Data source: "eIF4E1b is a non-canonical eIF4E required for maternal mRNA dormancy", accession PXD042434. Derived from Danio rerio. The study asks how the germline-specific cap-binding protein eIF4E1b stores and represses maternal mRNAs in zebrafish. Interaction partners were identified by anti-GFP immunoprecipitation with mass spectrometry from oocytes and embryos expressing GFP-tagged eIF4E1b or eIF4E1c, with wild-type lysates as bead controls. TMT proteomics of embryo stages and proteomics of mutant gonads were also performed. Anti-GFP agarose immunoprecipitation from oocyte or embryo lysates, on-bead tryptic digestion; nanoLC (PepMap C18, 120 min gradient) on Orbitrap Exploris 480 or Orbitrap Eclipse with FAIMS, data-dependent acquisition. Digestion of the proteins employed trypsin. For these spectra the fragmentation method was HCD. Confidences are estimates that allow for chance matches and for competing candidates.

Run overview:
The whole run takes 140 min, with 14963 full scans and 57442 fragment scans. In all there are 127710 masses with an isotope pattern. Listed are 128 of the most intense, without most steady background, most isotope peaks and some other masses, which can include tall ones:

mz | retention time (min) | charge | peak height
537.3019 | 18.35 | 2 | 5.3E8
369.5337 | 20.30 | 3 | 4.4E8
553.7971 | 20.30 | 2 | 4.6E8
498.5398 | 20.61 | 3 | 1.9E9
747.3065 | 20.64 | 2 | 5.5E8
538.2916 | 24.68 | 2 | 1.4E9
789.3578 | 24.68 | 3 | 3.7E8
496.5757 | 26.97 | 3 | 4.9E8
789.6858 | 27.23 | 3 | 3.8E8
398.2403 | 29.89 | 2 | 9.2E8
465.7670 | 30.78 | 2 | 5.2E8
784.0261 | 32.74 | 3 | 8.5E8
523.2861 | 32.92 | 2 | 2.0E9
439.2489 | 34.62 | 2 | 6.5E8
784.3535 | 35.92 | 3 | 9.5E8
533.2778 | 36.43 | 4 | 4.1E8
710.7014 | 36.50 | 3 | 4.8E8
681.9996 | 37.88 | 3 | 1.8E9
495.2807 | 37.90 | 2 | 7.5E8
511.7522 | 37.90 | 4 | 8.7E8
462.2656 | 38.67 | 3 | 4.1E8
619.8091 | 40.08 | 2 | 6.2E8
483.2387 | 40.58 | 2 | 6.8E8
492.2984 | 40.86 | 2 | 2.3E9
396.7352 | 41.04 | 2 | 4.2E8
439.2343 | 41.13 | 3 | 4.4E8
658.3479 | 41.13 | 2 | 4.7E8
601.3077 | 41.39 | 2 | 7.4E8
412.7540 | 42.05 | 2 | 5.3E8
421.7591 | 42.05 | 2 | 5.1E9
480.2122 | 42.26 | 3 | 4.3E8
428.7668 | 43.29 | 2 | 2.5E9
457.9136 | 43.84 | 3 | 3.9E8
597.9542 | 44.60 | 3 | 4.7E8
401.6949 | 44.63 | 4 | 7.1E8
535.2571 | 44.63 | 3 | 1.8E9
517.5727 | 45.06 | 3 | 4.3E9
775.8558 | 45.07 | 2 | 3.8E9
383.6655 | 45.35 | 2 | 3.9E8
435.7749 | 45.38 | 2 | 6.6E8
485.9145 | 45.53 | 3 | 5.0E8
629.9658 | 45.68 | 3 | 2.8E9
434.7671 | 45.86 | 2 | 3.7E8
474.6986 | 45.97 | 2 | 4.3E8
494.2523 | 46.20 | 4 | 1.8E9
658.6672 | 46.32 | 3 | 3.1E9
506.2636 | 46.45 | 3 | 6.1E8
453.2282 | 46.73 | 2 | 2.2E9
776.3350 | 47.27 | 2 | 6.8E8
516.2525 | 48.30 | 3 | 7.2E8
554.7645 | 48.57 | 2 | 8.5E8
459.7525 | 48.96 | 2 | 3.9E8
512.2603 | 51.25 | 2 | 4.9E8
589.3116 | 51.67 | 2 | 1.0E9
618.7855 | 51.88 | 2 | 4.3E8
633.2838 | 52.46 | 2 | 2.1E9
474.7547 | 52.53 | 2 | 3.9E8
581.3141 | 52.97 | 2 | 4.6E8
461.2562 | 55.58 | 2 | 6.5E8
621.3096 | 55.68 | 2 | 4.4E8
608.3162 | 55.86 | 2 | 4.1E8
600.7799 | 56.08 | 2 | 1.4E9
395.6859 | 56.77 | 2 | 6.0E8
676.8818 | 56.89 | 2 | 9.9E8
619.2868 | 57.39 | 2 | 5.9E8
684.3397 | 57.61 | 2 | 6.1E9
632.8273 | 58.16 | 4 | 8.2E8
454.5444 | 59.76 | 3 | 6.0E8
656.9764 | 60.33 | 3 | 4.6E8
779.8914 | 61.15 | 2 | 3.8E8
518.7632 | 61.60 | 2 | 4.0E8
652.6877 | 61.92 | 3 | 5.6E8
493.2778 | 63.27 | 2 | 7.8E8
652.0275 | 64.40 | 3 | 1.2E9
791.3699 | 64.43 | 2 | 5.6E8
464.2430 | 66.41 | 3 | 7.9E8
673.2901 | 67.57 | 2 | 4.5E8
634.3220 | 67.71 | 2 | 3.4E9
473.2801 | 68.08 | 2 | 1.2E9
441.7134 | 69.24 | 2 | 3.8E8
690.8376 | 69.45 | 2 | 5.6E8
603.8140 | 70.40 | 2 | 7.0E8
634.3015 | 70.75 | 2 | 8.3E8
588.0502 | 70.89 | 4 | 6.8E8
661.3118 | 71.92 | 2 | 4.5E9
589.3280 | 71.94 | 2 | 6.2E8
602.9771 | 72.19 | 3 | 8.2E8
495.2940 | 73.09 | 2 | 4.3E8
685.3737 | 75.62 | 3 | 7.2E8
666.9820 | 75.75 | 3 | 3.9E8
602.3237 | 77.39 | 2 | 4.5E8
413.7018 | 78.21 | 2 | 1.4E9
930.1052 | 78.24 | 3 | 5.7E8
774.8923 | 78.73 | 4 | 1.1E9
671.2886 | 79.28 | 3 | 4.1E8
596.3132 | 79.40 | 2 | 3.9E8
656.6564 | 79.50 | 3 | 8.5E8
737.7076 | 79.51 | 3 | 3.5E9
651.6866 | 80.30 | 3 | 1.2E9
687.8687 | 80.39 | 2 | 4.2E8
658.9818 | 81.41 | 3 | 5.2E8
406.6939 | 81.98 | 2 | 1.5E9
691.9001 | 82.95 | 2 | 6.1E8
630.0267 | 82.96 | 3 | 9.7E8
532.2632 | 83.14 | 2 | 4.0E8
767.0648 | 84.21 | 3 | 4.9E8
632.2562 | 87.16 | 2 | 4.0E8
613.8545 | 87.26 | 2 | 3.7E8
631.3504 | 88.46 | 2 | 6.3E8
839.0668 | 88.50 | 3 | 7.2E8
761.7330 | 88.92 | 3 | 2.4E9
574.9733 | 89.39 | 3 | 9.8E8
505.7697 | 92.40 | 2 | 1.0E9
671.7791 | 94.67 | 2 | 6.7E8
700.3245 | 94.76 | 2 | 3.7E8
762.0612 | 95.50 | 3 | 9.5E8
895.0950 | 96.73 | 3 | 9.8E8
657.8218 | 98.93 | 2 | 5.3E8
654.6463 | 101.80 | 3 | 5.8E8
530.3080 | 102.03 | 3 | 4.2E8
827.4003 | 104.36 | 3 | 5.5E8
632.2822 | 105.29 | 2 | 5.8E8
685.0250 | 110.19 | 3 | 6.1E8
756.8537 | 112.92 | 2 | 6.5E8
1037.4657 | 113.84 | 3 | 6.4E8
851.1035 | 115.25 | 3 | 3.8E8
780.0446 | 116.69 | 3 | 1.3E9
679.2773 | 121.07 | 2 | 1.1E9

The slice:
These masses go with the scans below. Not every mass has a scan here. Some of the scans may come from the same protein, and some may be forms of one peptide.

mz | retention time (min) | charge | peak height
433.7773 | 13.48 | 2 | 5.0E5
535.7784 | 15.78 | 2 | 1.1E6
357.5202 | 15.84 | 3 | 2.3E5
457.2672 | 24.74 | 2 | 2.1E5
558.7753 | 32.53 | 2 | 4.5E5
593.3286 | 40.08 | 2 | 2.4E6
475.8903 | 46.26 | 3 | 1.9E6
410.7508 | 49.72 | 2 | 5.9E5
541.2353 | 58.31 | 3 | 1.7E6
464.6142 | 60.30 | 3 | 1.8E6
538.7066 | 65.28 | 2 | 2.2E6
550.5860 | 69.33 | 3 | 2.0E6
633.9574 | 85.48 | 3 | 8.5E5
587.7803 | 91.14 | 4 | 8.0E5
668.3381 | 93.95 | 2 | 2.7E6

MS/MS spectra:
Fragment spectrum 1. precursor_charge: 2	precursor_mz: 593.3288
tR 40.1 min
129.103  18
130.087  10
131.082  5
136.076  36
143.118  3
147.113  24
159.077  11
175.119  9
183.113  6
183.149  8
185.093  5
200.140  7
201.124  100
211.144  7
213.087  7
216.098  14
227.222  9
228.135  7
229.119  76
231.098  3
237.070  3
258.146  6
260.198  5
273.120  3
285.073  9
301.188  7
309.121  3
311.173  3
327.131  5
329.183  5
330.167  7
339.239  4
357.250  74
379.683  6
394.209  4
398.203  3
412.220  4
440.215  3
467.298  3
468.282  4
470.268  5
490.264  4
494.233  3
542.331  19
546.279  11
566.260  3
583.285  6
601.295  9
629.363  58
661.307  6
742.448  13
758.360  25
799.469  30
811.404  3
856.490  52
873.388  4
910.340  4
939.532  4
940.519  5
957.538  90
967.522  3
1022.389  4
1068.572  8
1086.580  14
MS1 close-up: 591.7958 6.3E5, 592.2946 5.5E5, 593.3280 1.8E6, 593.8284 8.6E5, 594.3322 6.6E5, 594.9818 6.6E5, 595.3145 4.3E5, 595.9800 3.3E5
Assigned peaks:
- y1 +K, 147.113
- y2 +L, 260.198
- y3 +P, 357.250
- y5 +GQ, 542.331
- y6 +S, 629.363
- y7 +L, 742.448
- y8 +G, 799.469
- y9 +G, 856.490
- y10 +T, 957.538
- y11 +E, 1086.580
- b2 +VE, 229.119
- b3 +T, 330.167
- y1-H2O, 129.103
- y1-NH3, 130.087
- y3-H2O, 339.239
- y4-H2O, 467.298
- y4-NH3, 468.282
- y10-H2O, 939.532
- y10-NH3, 940.519
- y10-H2O²⁺, 470.268
- y11-H2O, 1068.572
- b9-H2O, 811.404
- a2, 201.124
- TG-CO internal, 131.082
- TG internal, 159.077
- PL-CO internal, 183.149
- PL internal, 211.144
- ET-H2O internal, 213.087
- TGG internal, 216.098
- GGL internal, 228.135
- ET internal, 231.098
- GLS internal, 258.146
- SGQ internal, 273.120
- TGGL internal, 329.183
Suggested sequence: VETGGLSGQPLK 0.99
Protein: Dihydroorotate dehydrogenase (quinone), mitochondrial (dhodh, Q5PR57)

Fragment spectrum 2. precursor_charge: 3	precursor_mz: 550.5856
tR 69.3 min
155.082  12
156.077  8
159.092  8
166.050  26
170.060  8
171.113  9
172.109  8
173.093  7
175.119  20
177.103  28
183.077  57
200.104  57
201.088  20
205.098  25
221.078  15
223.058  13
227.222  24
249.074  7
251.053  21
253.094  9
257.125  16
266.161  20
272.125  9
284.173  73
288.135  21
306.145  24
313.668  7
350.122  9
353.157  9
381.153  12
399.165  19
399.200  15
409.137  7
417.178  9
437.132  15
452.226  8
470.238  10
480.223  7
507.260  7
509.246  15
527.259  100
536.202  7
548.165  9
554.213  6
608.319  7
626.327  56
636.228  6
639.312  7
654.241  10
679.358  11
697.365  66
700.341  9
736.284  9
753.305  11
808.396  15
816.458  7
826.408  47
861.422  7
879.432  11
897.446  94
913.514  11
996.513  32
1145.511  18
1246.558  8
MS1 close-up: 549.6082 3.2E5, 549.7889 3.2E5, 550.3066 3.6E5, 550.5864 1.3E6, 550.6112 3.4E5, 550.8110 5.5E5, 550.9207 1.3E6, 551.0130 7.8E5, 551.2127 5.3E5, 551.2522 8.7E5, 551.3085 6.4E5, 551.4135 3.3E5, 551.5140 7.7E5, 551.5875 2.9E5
Assigned peaks:
- y2 +HK, 284.173
- y3 +D, 399.200
- y4 +A, 470.238
- y5 +G, 527.259
- y6 +V, 626.327
- y6²⁺, 313.668
- y7 +A, 697.365
- y8 +E, 826.408
- y9 +A, 897.446
- y10 +V, 996.513
- y11 +C[+45.9877], 1145.511
- y12 +T, 1246.558
- b2 +AQ, 200.104
- b3 +G, 257.125
- b6 +FTC[+45.9877], 654.241
- b7 +V, 753.305
- y2-H2O, 266.161
- y4-H2O, 452.226
- y5-H2O, 509.246
- y6-H2O, 608.319
- y7-H2O, 679.358
- y8-H2O, 808.396
- y9-H2O, 879.432
- b2-NH3, 183.077
- b6-H2O, 636.228
- b7-NH3, 736.284
- a2, 172.109
- VA internal, 171.113
- AE-CO internal, 173.093
- GF-CO internal, 177.103
- AE internal, 201.088
- GF internal, 205.098
- C[+45.9877]V-CO internal, 221.078
- TC[+45.9877]-CO internal, 223.058
- C[+45.9877]V internal, 249.074
- TC[+45.9877] internal, 251.053
- DH internal, 253.094
- AEA internal, 272.125
- GFT-H2O internal, 288.135
- GFT internal, 306.145
- TC[+45.9877]V internal, 350.122
- GADH internal, 381.153
Suggested sequence: AQGFTC[+45.9877]VAEAVGADHK 0.90
Protein: Dihydroorotate dehydrogenase (quinone), mitochondrial (dhodh, Q5PR57)

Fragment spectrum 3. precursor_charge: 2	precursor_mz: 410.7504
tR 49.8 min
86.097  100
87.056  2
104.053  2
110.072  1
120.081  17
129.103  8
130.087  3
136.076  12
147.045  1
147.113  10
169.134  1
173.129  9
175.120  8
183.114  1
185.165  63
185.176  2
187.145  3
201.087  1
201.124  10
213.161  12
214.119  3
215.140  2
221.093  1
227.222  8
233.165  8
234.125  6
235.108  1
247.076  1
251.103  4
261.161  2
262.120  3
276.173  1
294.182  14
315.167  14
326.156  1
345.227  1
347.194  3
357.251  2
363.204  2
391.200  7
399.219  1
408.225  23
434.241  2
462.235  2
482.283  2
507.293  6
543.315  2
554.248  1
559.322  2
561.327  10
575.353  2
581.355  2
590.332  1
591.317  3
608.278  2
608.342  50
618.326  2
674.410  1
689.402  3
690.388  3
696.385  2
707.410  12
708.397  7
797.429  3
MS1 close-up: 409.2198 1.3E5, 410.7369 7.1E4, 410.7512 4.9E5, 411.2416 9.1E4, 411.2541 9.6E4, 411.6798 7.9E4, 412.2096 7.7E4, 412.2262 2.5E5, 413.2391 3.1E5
Assigned peaks:
- y1 +K, 147.113
- y2 +F, 294.182
- y3 +N, 408.225
- y4 +V, 507.293
- y5 +T, 608.342
- y6 +V, 707.410
- b2 +LV, 213.161
- y1-H2O, 129.103
- y1-NH3, 130.087
- y2-H2O, 276.173
- y3-NH3, 391.200
- y5-H2O, 590.332
- y5-NH3, 591.317
- y6-H2O, 689.402
- y6-NH3, 690.388
- a2, 185.165
- VT-CO internal, 173.129
- VT-H2O internal, 183.114
- VT internal, 201.124
- VN internal, 214.119
- NF-CO internal, 234.125
- NF internal, 262.120
- TVN internal, 315.167
- TVNF internal, 462.235
- L/I immonium, 86.097
- N immonium, 87.056
- F immonium, 120.081
Suggested sequence: LVTVNFK 0.99
Protein: Phosphatidylinositol transfer protein alpha isoform (pitpnaa, Q803U3)

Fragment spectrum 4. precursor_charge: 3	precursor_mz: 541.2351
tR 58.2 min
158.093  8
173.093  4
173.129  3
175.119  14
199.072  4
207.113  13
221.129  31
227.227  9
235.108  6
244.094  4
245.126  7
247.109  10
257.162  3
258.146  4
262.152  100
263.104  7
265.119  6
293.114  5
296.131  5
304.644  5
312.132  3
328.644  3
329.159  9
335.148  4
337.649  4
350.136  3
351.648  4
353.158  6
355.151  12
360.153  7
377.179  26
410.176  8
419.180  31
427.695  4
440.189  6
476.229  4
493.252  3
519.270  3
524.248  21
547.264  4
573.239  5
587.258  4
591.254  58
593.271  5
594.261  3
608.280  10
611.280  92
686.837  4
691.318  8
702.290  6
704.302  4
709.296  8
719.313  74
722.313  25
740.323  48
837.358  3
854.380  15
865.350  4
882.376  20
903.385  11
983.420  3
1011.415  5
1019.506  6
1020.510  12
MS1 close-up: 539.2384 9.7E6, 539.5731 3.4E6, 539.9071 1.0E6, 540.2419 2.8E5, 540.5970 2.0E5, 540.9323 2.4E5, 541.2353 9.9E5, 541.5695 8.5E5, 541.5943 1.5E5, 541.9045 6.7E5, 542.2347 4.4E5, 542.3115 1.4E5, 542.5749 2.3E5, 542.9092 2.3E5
Assigned peaks:
- y1 +R, 175.119
- y2 +S, 262.152
- y3 +D, 377.179
- y4 +F, 524.248
- y5 +S, 611.280
- y6 +E, 740.323
- y7 +Y, 903.385
- b3 +GDR, 329.159
- b4 +F, 476.229
- b5 +D, 591.254
- b5²⁺, 296.131
- b6 +Q, 719.313
- b7 +Y, 882.376
- b8 +E, 1011.415
- y1-NH3, 158.093
- y2-NH3, 245.126
- y5-H2O, 593.271
- y6-H2O, 722.313
- b3-NH3, 312.132
- b5-H2O, 573.239
- b6-NH3, 702.290
- b6-NH3²⁺, 351.648
- b7-NH3, 865.350
- a6, 691.318
- a7, 854.380
- a8, 983.420
- SF-CO internal, 207.113
- SF internal, 235.108
- DQ internal, 244.094
- FD internal, 263.104
- YE-CO internal, 265.119
- YE internal, 293.114
- SFD internal, 350.136
- RFDQ internal, 547.264
Suggested sequence: GDRFDQYESFDSR 0.99
Protein: A kinase (PRKA) anchor protein 8-like (akap8l, A0A0H2UKW6)

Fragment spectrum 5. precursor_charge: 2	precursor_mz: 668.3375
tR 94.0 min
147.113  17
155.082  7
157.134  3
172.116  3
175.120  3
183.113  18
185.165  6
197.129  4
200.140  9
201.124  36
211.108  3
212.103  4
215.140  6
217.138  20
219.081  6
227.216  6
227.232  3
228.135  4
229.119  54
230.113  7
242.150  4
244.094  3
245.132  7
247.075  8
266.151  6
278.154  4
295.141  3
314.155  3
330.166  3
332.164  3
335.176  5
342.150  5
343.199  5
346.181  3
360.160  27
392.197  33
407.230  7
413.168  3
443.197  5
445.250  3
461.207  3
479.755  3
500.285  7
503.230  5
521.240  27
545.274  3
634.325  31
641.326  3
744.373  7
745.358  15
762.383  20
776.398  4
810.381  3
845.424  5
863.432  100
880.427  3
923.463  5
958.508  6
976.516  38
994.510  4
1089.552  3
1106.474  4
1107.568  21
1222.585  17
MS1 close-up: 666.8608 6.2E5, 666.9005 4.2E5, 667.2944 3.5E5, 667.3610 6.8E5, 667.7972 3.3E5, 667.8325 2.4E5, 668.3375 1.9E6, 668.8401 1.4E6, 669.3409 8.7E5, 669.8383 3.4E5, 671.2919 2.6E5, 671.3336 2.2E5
Assigned peaks:
- y1 +K, 147.113
- y2 +M, 278.154
- y3 +G, 335.176
- y4 +G, 392.197
- y5 +E, 521.240
- y6 +L, 634.325
- y7 +Q, 762.383
- y8 +T, 863.432
- y9 +L, 976.516
- y11 +DM, 1222.585
- b2 +LD, 229.119
- b3 +M, 360.160
- y5-H2O, 503.230
- y7-H2O, 744.373
- y7-NH3, 745.358
- y8-H2O, 845.424
- y9-H2O, 958.508
- y9-H2O²⁺, 479.755
- y10-H2O, 1089.552
- y10-H2O²⁺, 545.274
- b2-H2O, 211.108
- b3-H2O, 342.150
- a2, 201.124
- a3, 332.164
- LT-H2O internal, 197.129
- TQ-H2O internal, 212.103
- LT internal, 215.140
- ML-CO internal, 217.138
- DM-CO internal, 219.081
- TQ internal, 230.113
- QL internal, 242.150
- EGG internal, 244.094
- ML internal, 245.132
- DM internal, 247.075
- LTQ internal, 343.199
- MLT internal, 346.181
- DMLT internal, 461.207
Suggested sequence: LDMLTQLEGGMK 0.99
Protein: A kinase (PRKA) anchor protein 8-like (akap8l, A0A0H2UKW6)

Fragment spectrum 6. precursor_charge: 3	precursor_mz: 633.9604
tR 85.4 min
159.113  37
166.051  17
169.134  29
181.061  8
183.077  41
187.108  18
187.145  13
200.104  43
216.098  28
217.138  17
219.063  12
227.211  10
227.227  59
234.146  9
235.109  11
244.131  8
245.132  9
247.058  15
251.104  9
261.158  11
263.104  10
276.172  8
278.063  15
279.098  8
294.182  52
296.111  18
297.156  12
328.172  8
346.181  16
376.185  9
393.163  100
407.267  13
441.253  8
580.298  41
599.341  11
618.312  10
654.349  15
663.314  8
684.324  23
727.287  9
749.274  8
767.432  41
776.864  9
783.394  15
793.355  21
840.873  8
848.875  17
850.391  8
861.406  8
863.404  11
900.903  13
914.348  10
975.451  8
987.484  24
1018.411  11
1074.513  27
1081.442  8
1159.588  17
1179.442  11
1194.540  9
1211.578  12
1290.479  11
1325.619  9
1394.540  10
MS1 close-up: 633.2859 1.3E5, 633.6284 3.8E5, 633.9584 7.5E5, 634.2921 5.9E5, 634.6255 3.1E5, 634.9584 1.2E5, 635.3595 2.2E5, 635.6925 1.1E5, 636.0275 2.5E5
Assigned peaks:
- y2 +FK, 294.182
- y3 +I, 407.267
- y5 +C[+45.9877]Q, 684.324
- y6 +V, 783.394
- y8 +GF, 987.484
- y9 +S, 1074.513
- y10 +H, 1211.578
- y11 +N, 1325.619
- y11²⁺, 663.314
- y13²⁺ +ME, 793.355
- y15²⁺ +SQ, 900.903
- b2 +VS, 187.108
- y2-H2O, 276.172
- y10-NH3, 1194.540
- y14-NH3²⁺, 848.875
- b3-H2O, 297.156
- a2, 159.113
Suggested sequence: VSQMENHSGFVC[+45.9877]QIFK 0.90
Protein: A kinase (PRKA) anchor protein 8-like (akap8l, A0A0H2UKW6)

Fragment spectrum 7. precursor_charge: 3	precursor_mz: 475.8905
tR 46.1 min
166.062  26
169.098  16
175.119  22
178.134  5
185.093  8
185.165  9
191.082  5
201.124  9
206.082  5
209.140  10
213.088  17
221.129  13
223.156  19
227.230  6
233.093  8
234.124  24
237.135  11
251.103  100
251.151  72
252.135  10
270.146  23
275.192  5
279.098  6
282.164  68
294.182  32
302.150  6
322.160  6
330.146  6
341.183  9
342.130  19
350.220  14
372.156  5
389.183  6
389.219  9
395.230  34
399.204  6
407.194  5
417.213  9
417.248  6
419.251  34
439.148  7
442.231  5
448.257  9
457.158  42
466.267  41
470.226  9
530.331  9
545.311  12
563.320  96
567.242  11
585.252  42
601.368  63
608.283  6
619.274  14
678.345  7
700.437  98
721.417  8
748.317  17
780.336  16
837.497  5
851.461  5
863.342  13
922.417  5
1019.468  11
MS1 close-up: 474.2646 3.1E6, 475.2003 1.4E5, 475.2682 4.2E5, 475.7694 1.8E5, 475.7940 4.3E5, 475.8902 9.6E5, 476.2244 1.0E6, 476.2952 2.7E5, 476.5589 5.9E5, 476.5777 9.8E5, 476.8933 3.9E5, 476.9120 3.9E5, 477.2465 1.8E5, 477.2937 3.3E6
Assigned peaks:
- y2 +FK, 294.182
- y3 +T, 395.230
- y4 +A, 466.267
- y5 +P, 563.320
- y5²⁺, 282.164
- y6 +D, 678.345
- y8 +DE, 922.417
- y9 +P, 1019.468
- b2 +DY, 279.098
- b3 +K, 407.194
- b5 +PD, 619.274
- b6 +E, 748.317
- b7 +D, 863.342
- y4-H2O, 448.257
- y5-H2O, 545.311
- b3-H2O, 389.183
- a2, 251.103
- PAT-H2O internal, 252.135
- PAT internal, 270.146
- KPD internal, 341.183
- PDE internal, 342.130
- YKP internal, 389.219
- PATF internal, 417.213
- PDED internal, 457.158
- KPDE internal, 470.226
Suggested sequence: DYKPDEDPATFK 0.99
Protein: Phosphatidylinositol transfer protein alpha isoform (pitpnaa, Q803U3)

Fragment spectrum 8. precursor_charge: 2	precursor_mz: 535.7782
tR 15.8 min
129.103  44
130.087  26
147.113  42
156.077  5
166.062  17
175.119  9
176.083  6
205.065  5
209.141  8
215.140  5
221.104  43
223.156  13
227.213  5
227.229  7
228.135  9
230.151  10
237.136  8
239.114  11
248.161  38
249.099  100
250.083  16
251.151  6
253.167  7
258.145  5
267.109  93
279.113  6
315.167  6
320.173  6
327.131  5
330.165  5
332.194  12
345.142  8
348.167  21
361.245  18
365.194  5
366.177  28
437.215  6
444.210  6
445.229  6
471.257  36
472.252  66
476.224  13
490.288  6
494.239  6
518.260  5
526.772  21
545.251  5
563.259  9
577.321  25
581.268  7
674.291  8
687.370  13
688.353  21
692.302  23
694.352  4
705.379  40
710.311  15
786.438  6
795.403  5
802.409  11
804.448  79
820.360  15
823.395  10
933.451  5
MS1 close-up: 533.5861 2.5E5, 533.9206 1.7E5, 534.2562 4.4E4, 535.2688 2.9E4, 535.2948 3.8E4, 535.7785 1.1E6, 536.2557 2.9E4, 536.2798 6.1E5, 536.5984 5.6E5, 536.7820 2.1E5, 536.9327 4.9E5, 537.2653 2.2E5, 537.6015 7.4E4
Assigned peaks:
- y1 +K, 147.113
- y2 +T, 248.161
- y3 +L, 361.245
- y4 +E, 490.288
- y5 +S, 577.321
- y6 +Q, 705.379
- y7 +V, 804.448
- y8²⁺ +H, 471.257
- b2 +EH, 267.109
- b3 +V, 366.177
- b4 +Q, 494.239
- b5 +S, 581.268
- b6 +E, 710.311
- b7 +L, 823.395
- y1-H2O, 129.103
- y1-NH3, 130.087
- y2-H2O, 230.151
- y4-NH3²⁺, 237.136
- y6-H2O, 687.370
- y6-NH3, 688.353
- y7-H2O, 786.438
- b2-H2O, 249.099
- b3-H2O, 348.167
- b4-H2O, 476.224
- b5-H2O, 563.259
- b6-H2O, 692.302
- a2, 239.114
- a7, 795.403
- parent-H2O²⁺, 526.772
- LT internal, 215.140
- VQ internal, 228.135
- VQS internal, 315.167
- QSE-H2O internal, 327.131
- SEL internal, 330.165
- QSE internal, 345.142
- HVQ internal, 365.194
- VQSE internal, 444.210
Suggested sequence: EHVQSELTK 0.99
Protein: Dihydroorotate dehydrogenase (quinone), mitochondrial (dhodh, Q5PR57)

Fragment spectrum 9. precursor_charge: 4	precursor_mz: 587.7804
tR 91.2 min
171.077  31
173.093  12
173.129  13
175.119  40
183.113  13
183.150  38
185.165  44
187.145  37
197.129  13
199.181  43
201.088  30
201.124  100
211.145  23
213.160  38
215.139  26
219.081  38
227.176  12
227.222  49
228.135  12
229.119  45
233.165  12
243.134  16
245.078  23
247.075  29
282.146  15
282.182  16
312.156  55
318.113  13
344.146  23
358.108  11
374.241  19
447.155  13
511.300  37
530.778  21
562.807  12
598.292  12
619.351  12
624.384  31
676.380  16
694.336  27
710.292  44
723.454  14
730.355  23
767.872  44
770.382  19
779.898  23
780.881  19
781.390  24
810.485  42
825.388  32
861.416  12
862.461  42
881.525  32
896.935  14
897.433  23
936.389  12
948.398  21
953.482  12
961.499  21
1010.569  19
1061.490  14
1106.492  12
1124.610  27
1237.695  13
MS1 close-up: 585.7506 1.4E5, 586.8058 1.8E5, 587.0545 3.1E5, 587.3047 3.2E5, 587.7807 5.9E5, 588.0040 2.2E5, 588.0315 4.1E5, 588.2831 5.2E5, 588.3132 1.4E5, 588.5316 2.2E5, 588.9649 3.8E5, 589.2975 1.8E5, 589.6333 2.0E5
Assigned peaks: none
Suggested sequence: unknown

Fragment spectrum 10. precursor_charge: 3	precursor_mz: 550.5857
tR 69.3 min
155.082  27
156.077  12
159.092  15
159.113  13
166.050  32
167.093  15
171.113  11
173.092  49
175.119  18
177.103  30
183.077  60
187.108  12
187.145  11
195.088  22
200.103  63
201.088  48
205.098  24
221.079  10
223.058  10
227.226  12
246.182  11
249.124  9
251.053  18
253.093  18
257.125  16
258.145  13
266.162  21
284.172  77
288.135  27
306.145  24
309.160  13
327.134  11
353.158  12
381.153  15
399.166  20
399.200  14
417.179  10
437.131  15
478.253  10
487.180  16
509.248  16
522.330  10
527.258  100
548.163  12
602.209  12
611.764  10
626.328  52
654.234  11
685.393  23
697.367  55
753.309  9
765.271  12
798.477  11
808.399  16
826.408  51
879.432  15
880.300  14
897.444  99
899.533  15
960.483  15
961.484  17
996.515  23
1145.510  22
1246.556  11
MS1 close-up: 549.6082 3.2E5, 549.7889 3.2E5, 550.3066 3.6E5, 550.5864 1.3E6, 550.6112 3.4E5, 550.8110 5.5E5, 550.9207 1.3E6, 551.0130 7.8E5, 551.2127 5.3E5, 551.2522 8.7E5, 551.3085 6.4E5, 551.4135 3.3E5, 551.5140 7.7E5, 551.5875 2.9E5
Same precursor as scan 2 and at about the same time. Recurring here: that scan's y5, y6, y7, y8, y9, y10, y11 and y12.
Assigned peaks:
- y2 +HK, 284.172
- y3 +D, 399.200
- y5 +GA, 527.258
- y6 +V, 626.328
- y7 +A, 697.367
- y8 +E, 826.408
- y9 +A, 897.444
- y10 +V, 996.515
- y11 +C[+45.9877], 1145.510
- y12 +T, 1246.556
- b2 +AQ, 200.103
- b3 +G, 257.125
- b6 +FTC[+45.9877], 654.234
- b7 +V, 753.309
- y2-H2O, 266.162
- y5-H2O, 509.248
- y8-H2O, 808.399
- y9-H2O, 879.432
- b2-NH3, 183.077
- VA internal, 171.113
- AE-CO internal, 173.092
- GF-CO internal, 177.103
- AE internal, 201.088
- GF internal, 205.098
- TC[+45.9877]-CO internal, 223.058
- FT internal, 249.124
- TC[+45.9877] internal, 251.053
- DH internal, 253.093
- GFT-H2O internal, 288.135
- GFT internal, 306.145
- GADH internal, 381.153
Suggested sequence: AQGFTC[+45.9877]VAEAVGADHK 0.90
Protein: Dihydroorotate dehydrogenase (quinone), mitochondrial (dhodh, Q5PR57)

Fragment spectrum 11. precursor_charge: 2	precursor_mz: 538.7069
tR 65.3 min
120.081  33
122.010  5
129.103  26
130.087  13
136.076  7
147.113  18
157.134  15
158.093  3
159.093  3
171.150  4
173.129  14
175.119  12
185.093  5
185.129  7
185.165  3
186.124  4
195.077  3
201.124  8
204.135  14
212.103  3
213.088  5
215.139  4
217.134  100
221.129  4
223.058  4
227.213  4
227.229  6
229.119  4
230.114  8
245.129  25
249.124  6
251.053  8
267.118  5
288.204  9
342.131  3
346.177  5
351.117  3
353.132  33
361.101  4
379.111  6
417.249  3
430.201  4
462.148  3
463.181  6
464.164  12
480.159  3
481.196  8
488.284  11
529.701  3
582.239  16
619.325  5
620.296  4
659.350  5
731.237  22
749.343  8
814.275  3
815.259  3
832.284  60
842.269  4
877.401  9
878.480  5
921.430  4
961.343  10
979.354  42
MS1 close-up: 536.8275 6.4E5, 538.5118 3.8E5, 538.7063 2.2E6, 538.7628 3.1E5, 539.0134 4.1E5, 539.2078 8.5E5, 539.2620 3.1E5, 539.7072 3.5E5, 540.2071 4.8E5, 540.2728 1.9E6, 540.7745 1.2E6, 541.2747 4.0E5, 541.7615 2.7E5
Assigned peaks:
- y1 +K, 147.113
- y2 +G, 204.135
- y3 +C[+45.9877], 353.132
- y4 +Q, 481.196
- b2 +TF, 249.124
- y1-H2O, 129.103
- y1-NH3, 130.087
- y2-H2O, 186.124
- y4-H2O, 463.181
- y4-NH3, 464.164
- a2, 221.129
- parent-H2O²⁺, 529.701
- F immonium, 120.081
Suggested sequence: TFTC[+45.9877]PQC[+45.9877]GK 0.65
Protein: Uncharacterized protein isoform X1 (LOC101886363, A0AC58JBC8), if the peptide is right

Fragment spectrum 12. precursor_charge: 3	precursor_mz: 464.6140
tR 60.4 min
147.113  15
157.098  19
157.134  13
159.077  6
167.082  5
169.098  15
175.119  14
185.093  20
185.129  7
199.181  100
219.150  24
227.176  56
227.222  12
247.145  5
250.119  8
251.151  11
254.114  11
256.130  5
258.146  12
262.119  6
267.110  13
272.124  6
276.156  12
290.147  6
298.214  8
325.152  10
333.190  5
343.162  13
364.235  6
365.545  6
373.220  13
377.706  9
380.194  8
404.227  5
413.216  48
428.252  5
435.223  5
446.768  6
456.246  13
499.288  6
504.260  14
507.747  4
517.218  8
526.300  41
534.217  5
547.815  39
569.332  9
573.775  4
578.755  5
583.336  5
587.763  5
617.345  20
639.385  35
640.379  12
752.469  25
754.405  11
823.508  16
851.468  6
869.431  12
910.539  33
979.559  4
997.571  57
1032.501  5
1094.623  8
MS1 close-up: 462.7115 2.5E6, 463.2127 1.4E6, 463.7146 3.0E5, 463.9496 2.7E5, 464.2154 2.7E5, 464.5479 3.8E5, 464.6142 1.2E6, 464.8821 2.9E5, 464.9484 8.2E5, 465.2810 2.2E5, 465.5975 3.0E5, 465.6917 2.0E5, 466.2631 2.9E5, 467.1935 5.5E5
Assigned peaks:
- y1 +K, 147.113
- y2 +E, 276.156
- y3 +H, 413.216
- y4 +I, 526.300
- y5 +I, 639.385
- y6 +L, 752.469
- y7 +A, 823.508
- y8 +S, 910.539
- y9 +S, 997.571
- y9²⁺, 499.288
- y10 +P, 1094.623
- y10²⁺, 547.815
- y10³⁺, 365.545
- y11²⁺ +A, 583.336
- b2 +LL, 227.176
- b3 +A, 298.214
- b6 +PSS, 569.332
- y2-H2O, 258.146
- y8-H2O²⁺, 446.768
- y9-H2O, 979.559
- a2, 199.181
- PS-CO internal, 157.098
- LA-CO internal, 157.134
- SA internal, 159.077
- PS-H2O internal, 167.082
- AP internal, 169.098
- PS internal, 185.093
- LA internal, 185.129
- IH internal, 251.151
- PSS-H2O internal, 254.114
- APS internal, 256.130
- HE internal, 267.110
- PSS internal, 272.124
- APSS internal, 343.162
- IIH internal, 364.235
- IHE internal, 380.194
- PSSAL internal, 456.246
Suggested sequence: LLAPSSALIIHEK 0.99
Protein: Phosphatidylinositol transfer protein alpha isoform (pitpnaa, Q803U3)
Probably mixed in: VFNYNHLMPTR, 3+, precursor 464.57. Ions: y1 175.119, b2 247.145, y3 373.220, y4 504.260, y5 617.345, y6 754.405

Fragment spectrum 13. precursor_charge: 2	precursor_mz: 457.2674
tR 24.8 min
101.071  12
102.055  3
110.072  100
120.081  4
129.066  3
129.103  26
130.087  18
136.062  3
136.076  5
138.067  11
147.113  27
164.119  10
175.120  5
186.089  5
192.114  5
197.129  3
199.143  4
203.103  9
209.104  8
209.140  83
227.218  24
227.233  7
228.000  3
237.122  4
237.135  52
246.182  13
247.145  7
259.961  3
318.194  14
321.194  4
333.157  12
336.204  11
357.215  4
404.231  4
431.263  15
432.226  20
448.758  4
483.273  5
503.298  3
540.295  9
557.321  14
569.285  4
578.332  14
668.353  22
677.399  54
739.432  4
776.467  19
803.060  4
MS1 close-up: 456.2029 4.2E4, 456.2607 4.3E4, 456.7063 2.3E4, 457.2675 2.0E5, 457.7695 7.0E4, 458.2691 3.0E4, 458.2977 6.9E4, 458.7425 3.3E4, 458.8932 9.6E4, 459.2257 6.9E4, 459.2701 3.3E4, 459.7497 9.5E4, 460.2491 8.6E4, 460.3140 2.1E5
Assigned peaks:
- y1 +K, 147.113
- y2 +V, 246.182
- y4 +GQ, 431.263
- y5 +F, 578.332
- y6 +V, 677.399
- y7 +V, 776.467
- b2 +HV, 237.135
- b3 +V, 336.204
- b4 +F, 483.273
- b5 +G, 540.295
- b6 +Q, 668.353
- y1-H2O, 129.103
- y1-NH3, 130.087
- y3-NH3, 357.215
- b3-H2O, 318.194
- a2, 209.140
- parent-NH3²⁺, 448.758
- GQ internal, 186.089
- VV internal, 199.143
- VF internal, 247.145
- FGQ internal, 333.157
- VFGQ internal, 432.226
- Q immonium, 101.071
- H immonium, 110.072
- F immonium, 120.081
Suggested sequence: HVVFGQVK 0.99
Protein: Peptidyl-prolyl cis-trans isomerase (ppifa, Q66ID2)

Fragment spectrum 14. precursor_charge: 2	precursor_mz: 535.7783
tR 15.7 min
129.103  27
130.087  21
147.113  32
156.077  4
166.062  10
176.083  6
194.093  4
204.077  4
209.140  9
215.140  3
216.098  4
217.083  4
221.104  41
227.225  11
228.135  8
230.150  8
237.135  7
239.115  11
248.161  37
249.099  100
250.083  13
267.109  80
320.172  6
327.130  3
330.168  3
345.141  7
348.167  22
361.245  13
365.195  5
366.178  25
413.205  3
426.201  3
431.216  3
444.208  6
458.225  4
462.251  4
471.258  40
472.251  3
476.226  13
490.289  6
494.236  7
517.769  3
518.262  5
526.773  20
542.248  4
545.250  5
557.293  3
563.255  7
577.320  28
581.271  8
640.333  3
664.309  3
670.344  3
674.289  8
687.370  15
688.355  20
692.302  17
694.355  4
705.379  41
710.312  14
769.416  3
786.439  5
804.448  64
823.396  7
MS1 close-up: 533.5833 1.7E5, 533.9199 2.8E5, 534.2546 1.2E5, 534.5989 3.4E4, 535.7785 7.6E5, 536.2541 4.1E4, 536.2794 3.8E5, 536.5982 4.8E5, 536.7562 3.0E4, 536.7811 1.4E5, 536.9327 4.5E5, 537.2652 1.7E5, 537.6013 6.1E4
Same precursor as scan 8 and at about the same time. Recurring here: scan 8's y1, y2, y3, y4, y5, y6, y7 and y8²⁺.
Assigned peaks:
- y1 +K, 147.113
- y2 +T, 248.161
- y3 +L, 361.245
- y4 +E, 490.289
- y5 +S, 577.320
- y6 +Q, 705.379
- y7 +V, 804.448
- y8²⁺ +H, 471.258
- b2 +EH, 267.109
- b3 +V, 366.178
- b4 +Q, 494.236
- b5 +S, 581.271
- b6 +E, 710.312
- b7 +L, 823.396
- y1-H2O, 129.103
- y1-NH3, 130.087
- y2-H2O, 230.150
- y4-NH3²⁺, 237.135
- y6-H2O, 687.370
- y6-NH3, 688.355
- y7-H2O, 786.439
- y8-H2O²⁺, 462.251
- b2-H2O, 249.099
- b3-H2O, 348.167
- b4-H2O, 476.226
- b5-H2O, 563.255
- b6-H2O, 692.302
- a2, 239.115
- parent-H2O²⁺, 526.773
- LT internal, 215.140
- QS internal, 216.098
- SE internal, 217.083
- VQ internal, 228.135
- QSE-H2O internal, 327.130
- SEL internal, 330.168
- QSE internal, 345.141
- HVQ internal, 365.195
- SELT internal, 431.216
- VQSE internal, 444.208
- QSEL internal, 458.225
Suggested sequence: EHVQSELTK 0.99
Protein: Dihydroorotate dehydrogenase (quinone), mitochondrial (dhodh, Q5PR57)

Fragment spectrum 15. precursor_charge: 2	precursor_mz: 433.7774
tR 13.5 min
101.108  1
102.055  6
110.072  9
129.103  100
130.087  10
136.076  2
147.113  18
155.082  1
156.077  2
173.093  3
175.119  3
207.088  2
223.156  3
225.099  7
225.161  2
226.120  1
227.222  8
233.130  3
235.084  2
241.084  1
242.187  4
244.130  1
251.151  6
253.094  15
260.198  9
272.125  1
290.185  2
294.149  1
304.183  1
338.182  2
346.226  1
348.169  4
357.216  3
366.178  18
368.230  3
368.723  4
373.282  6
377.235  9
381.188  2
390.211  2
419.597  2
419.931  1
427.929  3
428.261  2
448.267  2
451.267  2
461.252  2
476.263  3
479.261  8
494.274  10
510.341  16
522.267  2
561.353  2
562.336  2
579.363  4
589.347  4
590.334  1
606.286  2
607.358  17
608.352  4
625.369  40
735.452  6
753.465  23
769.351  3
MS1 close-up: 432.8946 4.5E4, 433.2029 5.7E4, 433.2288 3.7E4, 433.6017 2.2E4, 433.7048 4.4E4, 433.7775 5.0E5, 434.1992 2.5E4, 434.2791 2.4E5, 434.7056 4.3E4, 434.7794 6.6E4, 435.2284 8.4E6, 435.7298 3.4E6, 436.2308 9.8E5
Assigned peaks:
- y1 +K, 147.113
- y2 +I, 260.198
- y3 +I, 373.282
- y4 +H, 510.341
- y5 +D, 625.369
- y6 +K, 753.465
- y6²⁺, 377.235
- b2 +LK, 242.187
- b3 +D, 357.216
- b4 +H, 494.274
- b5 +I, 607.358
- b5²⁺, 304.183
- y1-H2O, 129.103
- y1-NH3, 130.087
- y6-H2O, 735.452
- y6-H2O²⁺, 368.230
- y6-NH3²⁺, 368.723
- b2-NH3, 225.161
- b4-H2O, 476.263
- b5-H2O, 589.347
- b5-NH3, 590.334
- a5, 579.363
- HI-CO internal, 223.156
- DH-CO internal, 225.099
- KD internal, 244.130
- HI internal, 251.151
- DH internal, 253.094
- DHI internal, 366.178
- KDH internal, 381.188
- DHII internal, 479.261
- K immonium, 101.108
- H immonium, 110.072
Suggested sequence: LKDHIIK 0.60; else KLDHIIK 0.10
These differ by one swap of neighbours.

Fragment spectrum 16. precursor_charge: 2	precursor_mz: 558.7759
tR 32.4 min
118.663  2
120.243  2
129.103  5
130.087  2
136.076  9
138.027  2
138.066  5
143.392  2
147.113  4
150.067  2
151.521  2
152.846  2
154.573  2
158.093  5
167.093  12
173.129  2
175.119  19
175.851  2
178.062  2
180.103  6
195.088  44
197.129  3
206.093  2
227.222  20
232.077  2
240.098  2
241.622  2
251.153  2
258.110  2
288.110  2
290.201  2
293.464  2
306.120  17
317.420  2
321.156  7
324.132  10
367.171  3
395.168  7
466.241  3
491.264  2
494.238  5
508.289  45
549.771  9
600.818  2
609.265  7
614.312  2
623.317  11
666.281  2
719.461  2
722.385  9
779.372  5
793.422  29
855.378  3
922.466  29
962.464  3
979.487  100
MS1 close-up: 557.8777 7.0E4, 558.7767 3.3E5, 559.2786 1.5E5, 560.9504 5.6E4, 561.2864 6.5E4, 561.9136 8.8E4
Assigned peaks:
- y1 +R, 175.119
- y4 +GLY, 508.289
- y5 +D, 623.317
- y6 +V, 722.385
- y7 +A, 793.422
- y8 +E, 922.466
- y9 +G, 979.487
- b2 +HG, 195.088
- b3 +E, 324.132
- b4 +A, 395.168
- b5 +V, 494.238
- b6 +D, 609.265
- b7 +G, 666.281
- b8 +L, 779.372
- y1-NH3, 158.093
- y2-NH3, 321.156
- y4-NH3, 491.264
- y9-NH3, 962.464
- b3-H2O, 306.120
- a2, 167.093
- a4, 367.171
- a5, 466.241
- parent-H2O²⁺, 549.771
- GEA-H2O internal, 240.098
- GEA internal, 258.110
- Y immonium, 136.076
Suggested sequence: HGEAVDGLYR 0.99
Protein: Dihydroorotate dehydrogenase (quinone), mitochondrial (dhodh, Q5PR57)

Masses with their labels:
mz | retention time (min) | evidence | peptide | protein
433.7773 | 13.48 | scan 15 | LKDHIIK (uncertain) | -
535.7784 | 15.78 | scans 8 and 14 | EHVQSELTK | dhodh
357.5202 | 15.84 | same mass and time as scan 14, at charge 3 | EHVQSELTK | dhodh
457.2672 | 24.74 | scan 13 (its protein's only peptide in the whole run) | HVVFGQVK | ppifa (rests on one peptide)
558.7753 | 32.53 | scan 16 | HGEAVDGLYR | dhodh
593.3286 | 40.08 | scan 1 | VETGGLSGQPLK | dhodh
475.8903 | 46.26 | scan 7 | DYKPDEDPATFK | pitpnaa
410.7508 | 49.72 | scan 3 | LVTVNFK | pitpnaa
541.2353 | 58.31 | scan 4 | GDRFDQYESFDSR | akap8l
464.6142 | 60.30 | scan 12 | LLAPSSALIIHEK | pitpnaa
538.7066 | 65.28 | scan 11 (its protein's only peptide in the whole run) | TFTC[+45.9877]PQC[+45.9877]GK (uncertain) | Uncharacterized protein isoform X1 (A0AC58JBC8), if the peptide is right (rests on one peptide)
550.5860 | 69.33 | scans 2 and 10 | AQGFTC[+45.9877]VAEAVGADHK | dhodh
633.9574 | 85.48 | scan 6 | VSQMENHSGFVC[+45.9877]QIFK | akap8l
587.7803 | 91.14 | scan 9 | not assigned | -
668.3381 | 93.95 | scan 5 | LDMLTQLEGGMK | akap8l

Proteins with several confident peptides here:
- Scans 1, 2, 8, 10, 14 and 16: 4 peptides of Dihydroorotate dehydrogenase (quinone), mitochondrial (dhodh, Q5PR57). These scans cover residues 99-108, 163-171, 297-308 and 378-393 of its 407 residues.
- Scans 3, 7 and 12: 3 peptides of Phosphatidylinositol transfer protein alpha isoform (pitpnaa, Q803U3). These scans cover residues 74-86, 153-164 and 195-201 of its 271 residues.
- Scans 4, 5 and 6: 3 peptides of A kinase (PRKA) anchor protein 8-like (akap8l, A0A0H2UKW6). These scans cover residues 81-92, 97-109 and 428-443 of its 645 residues.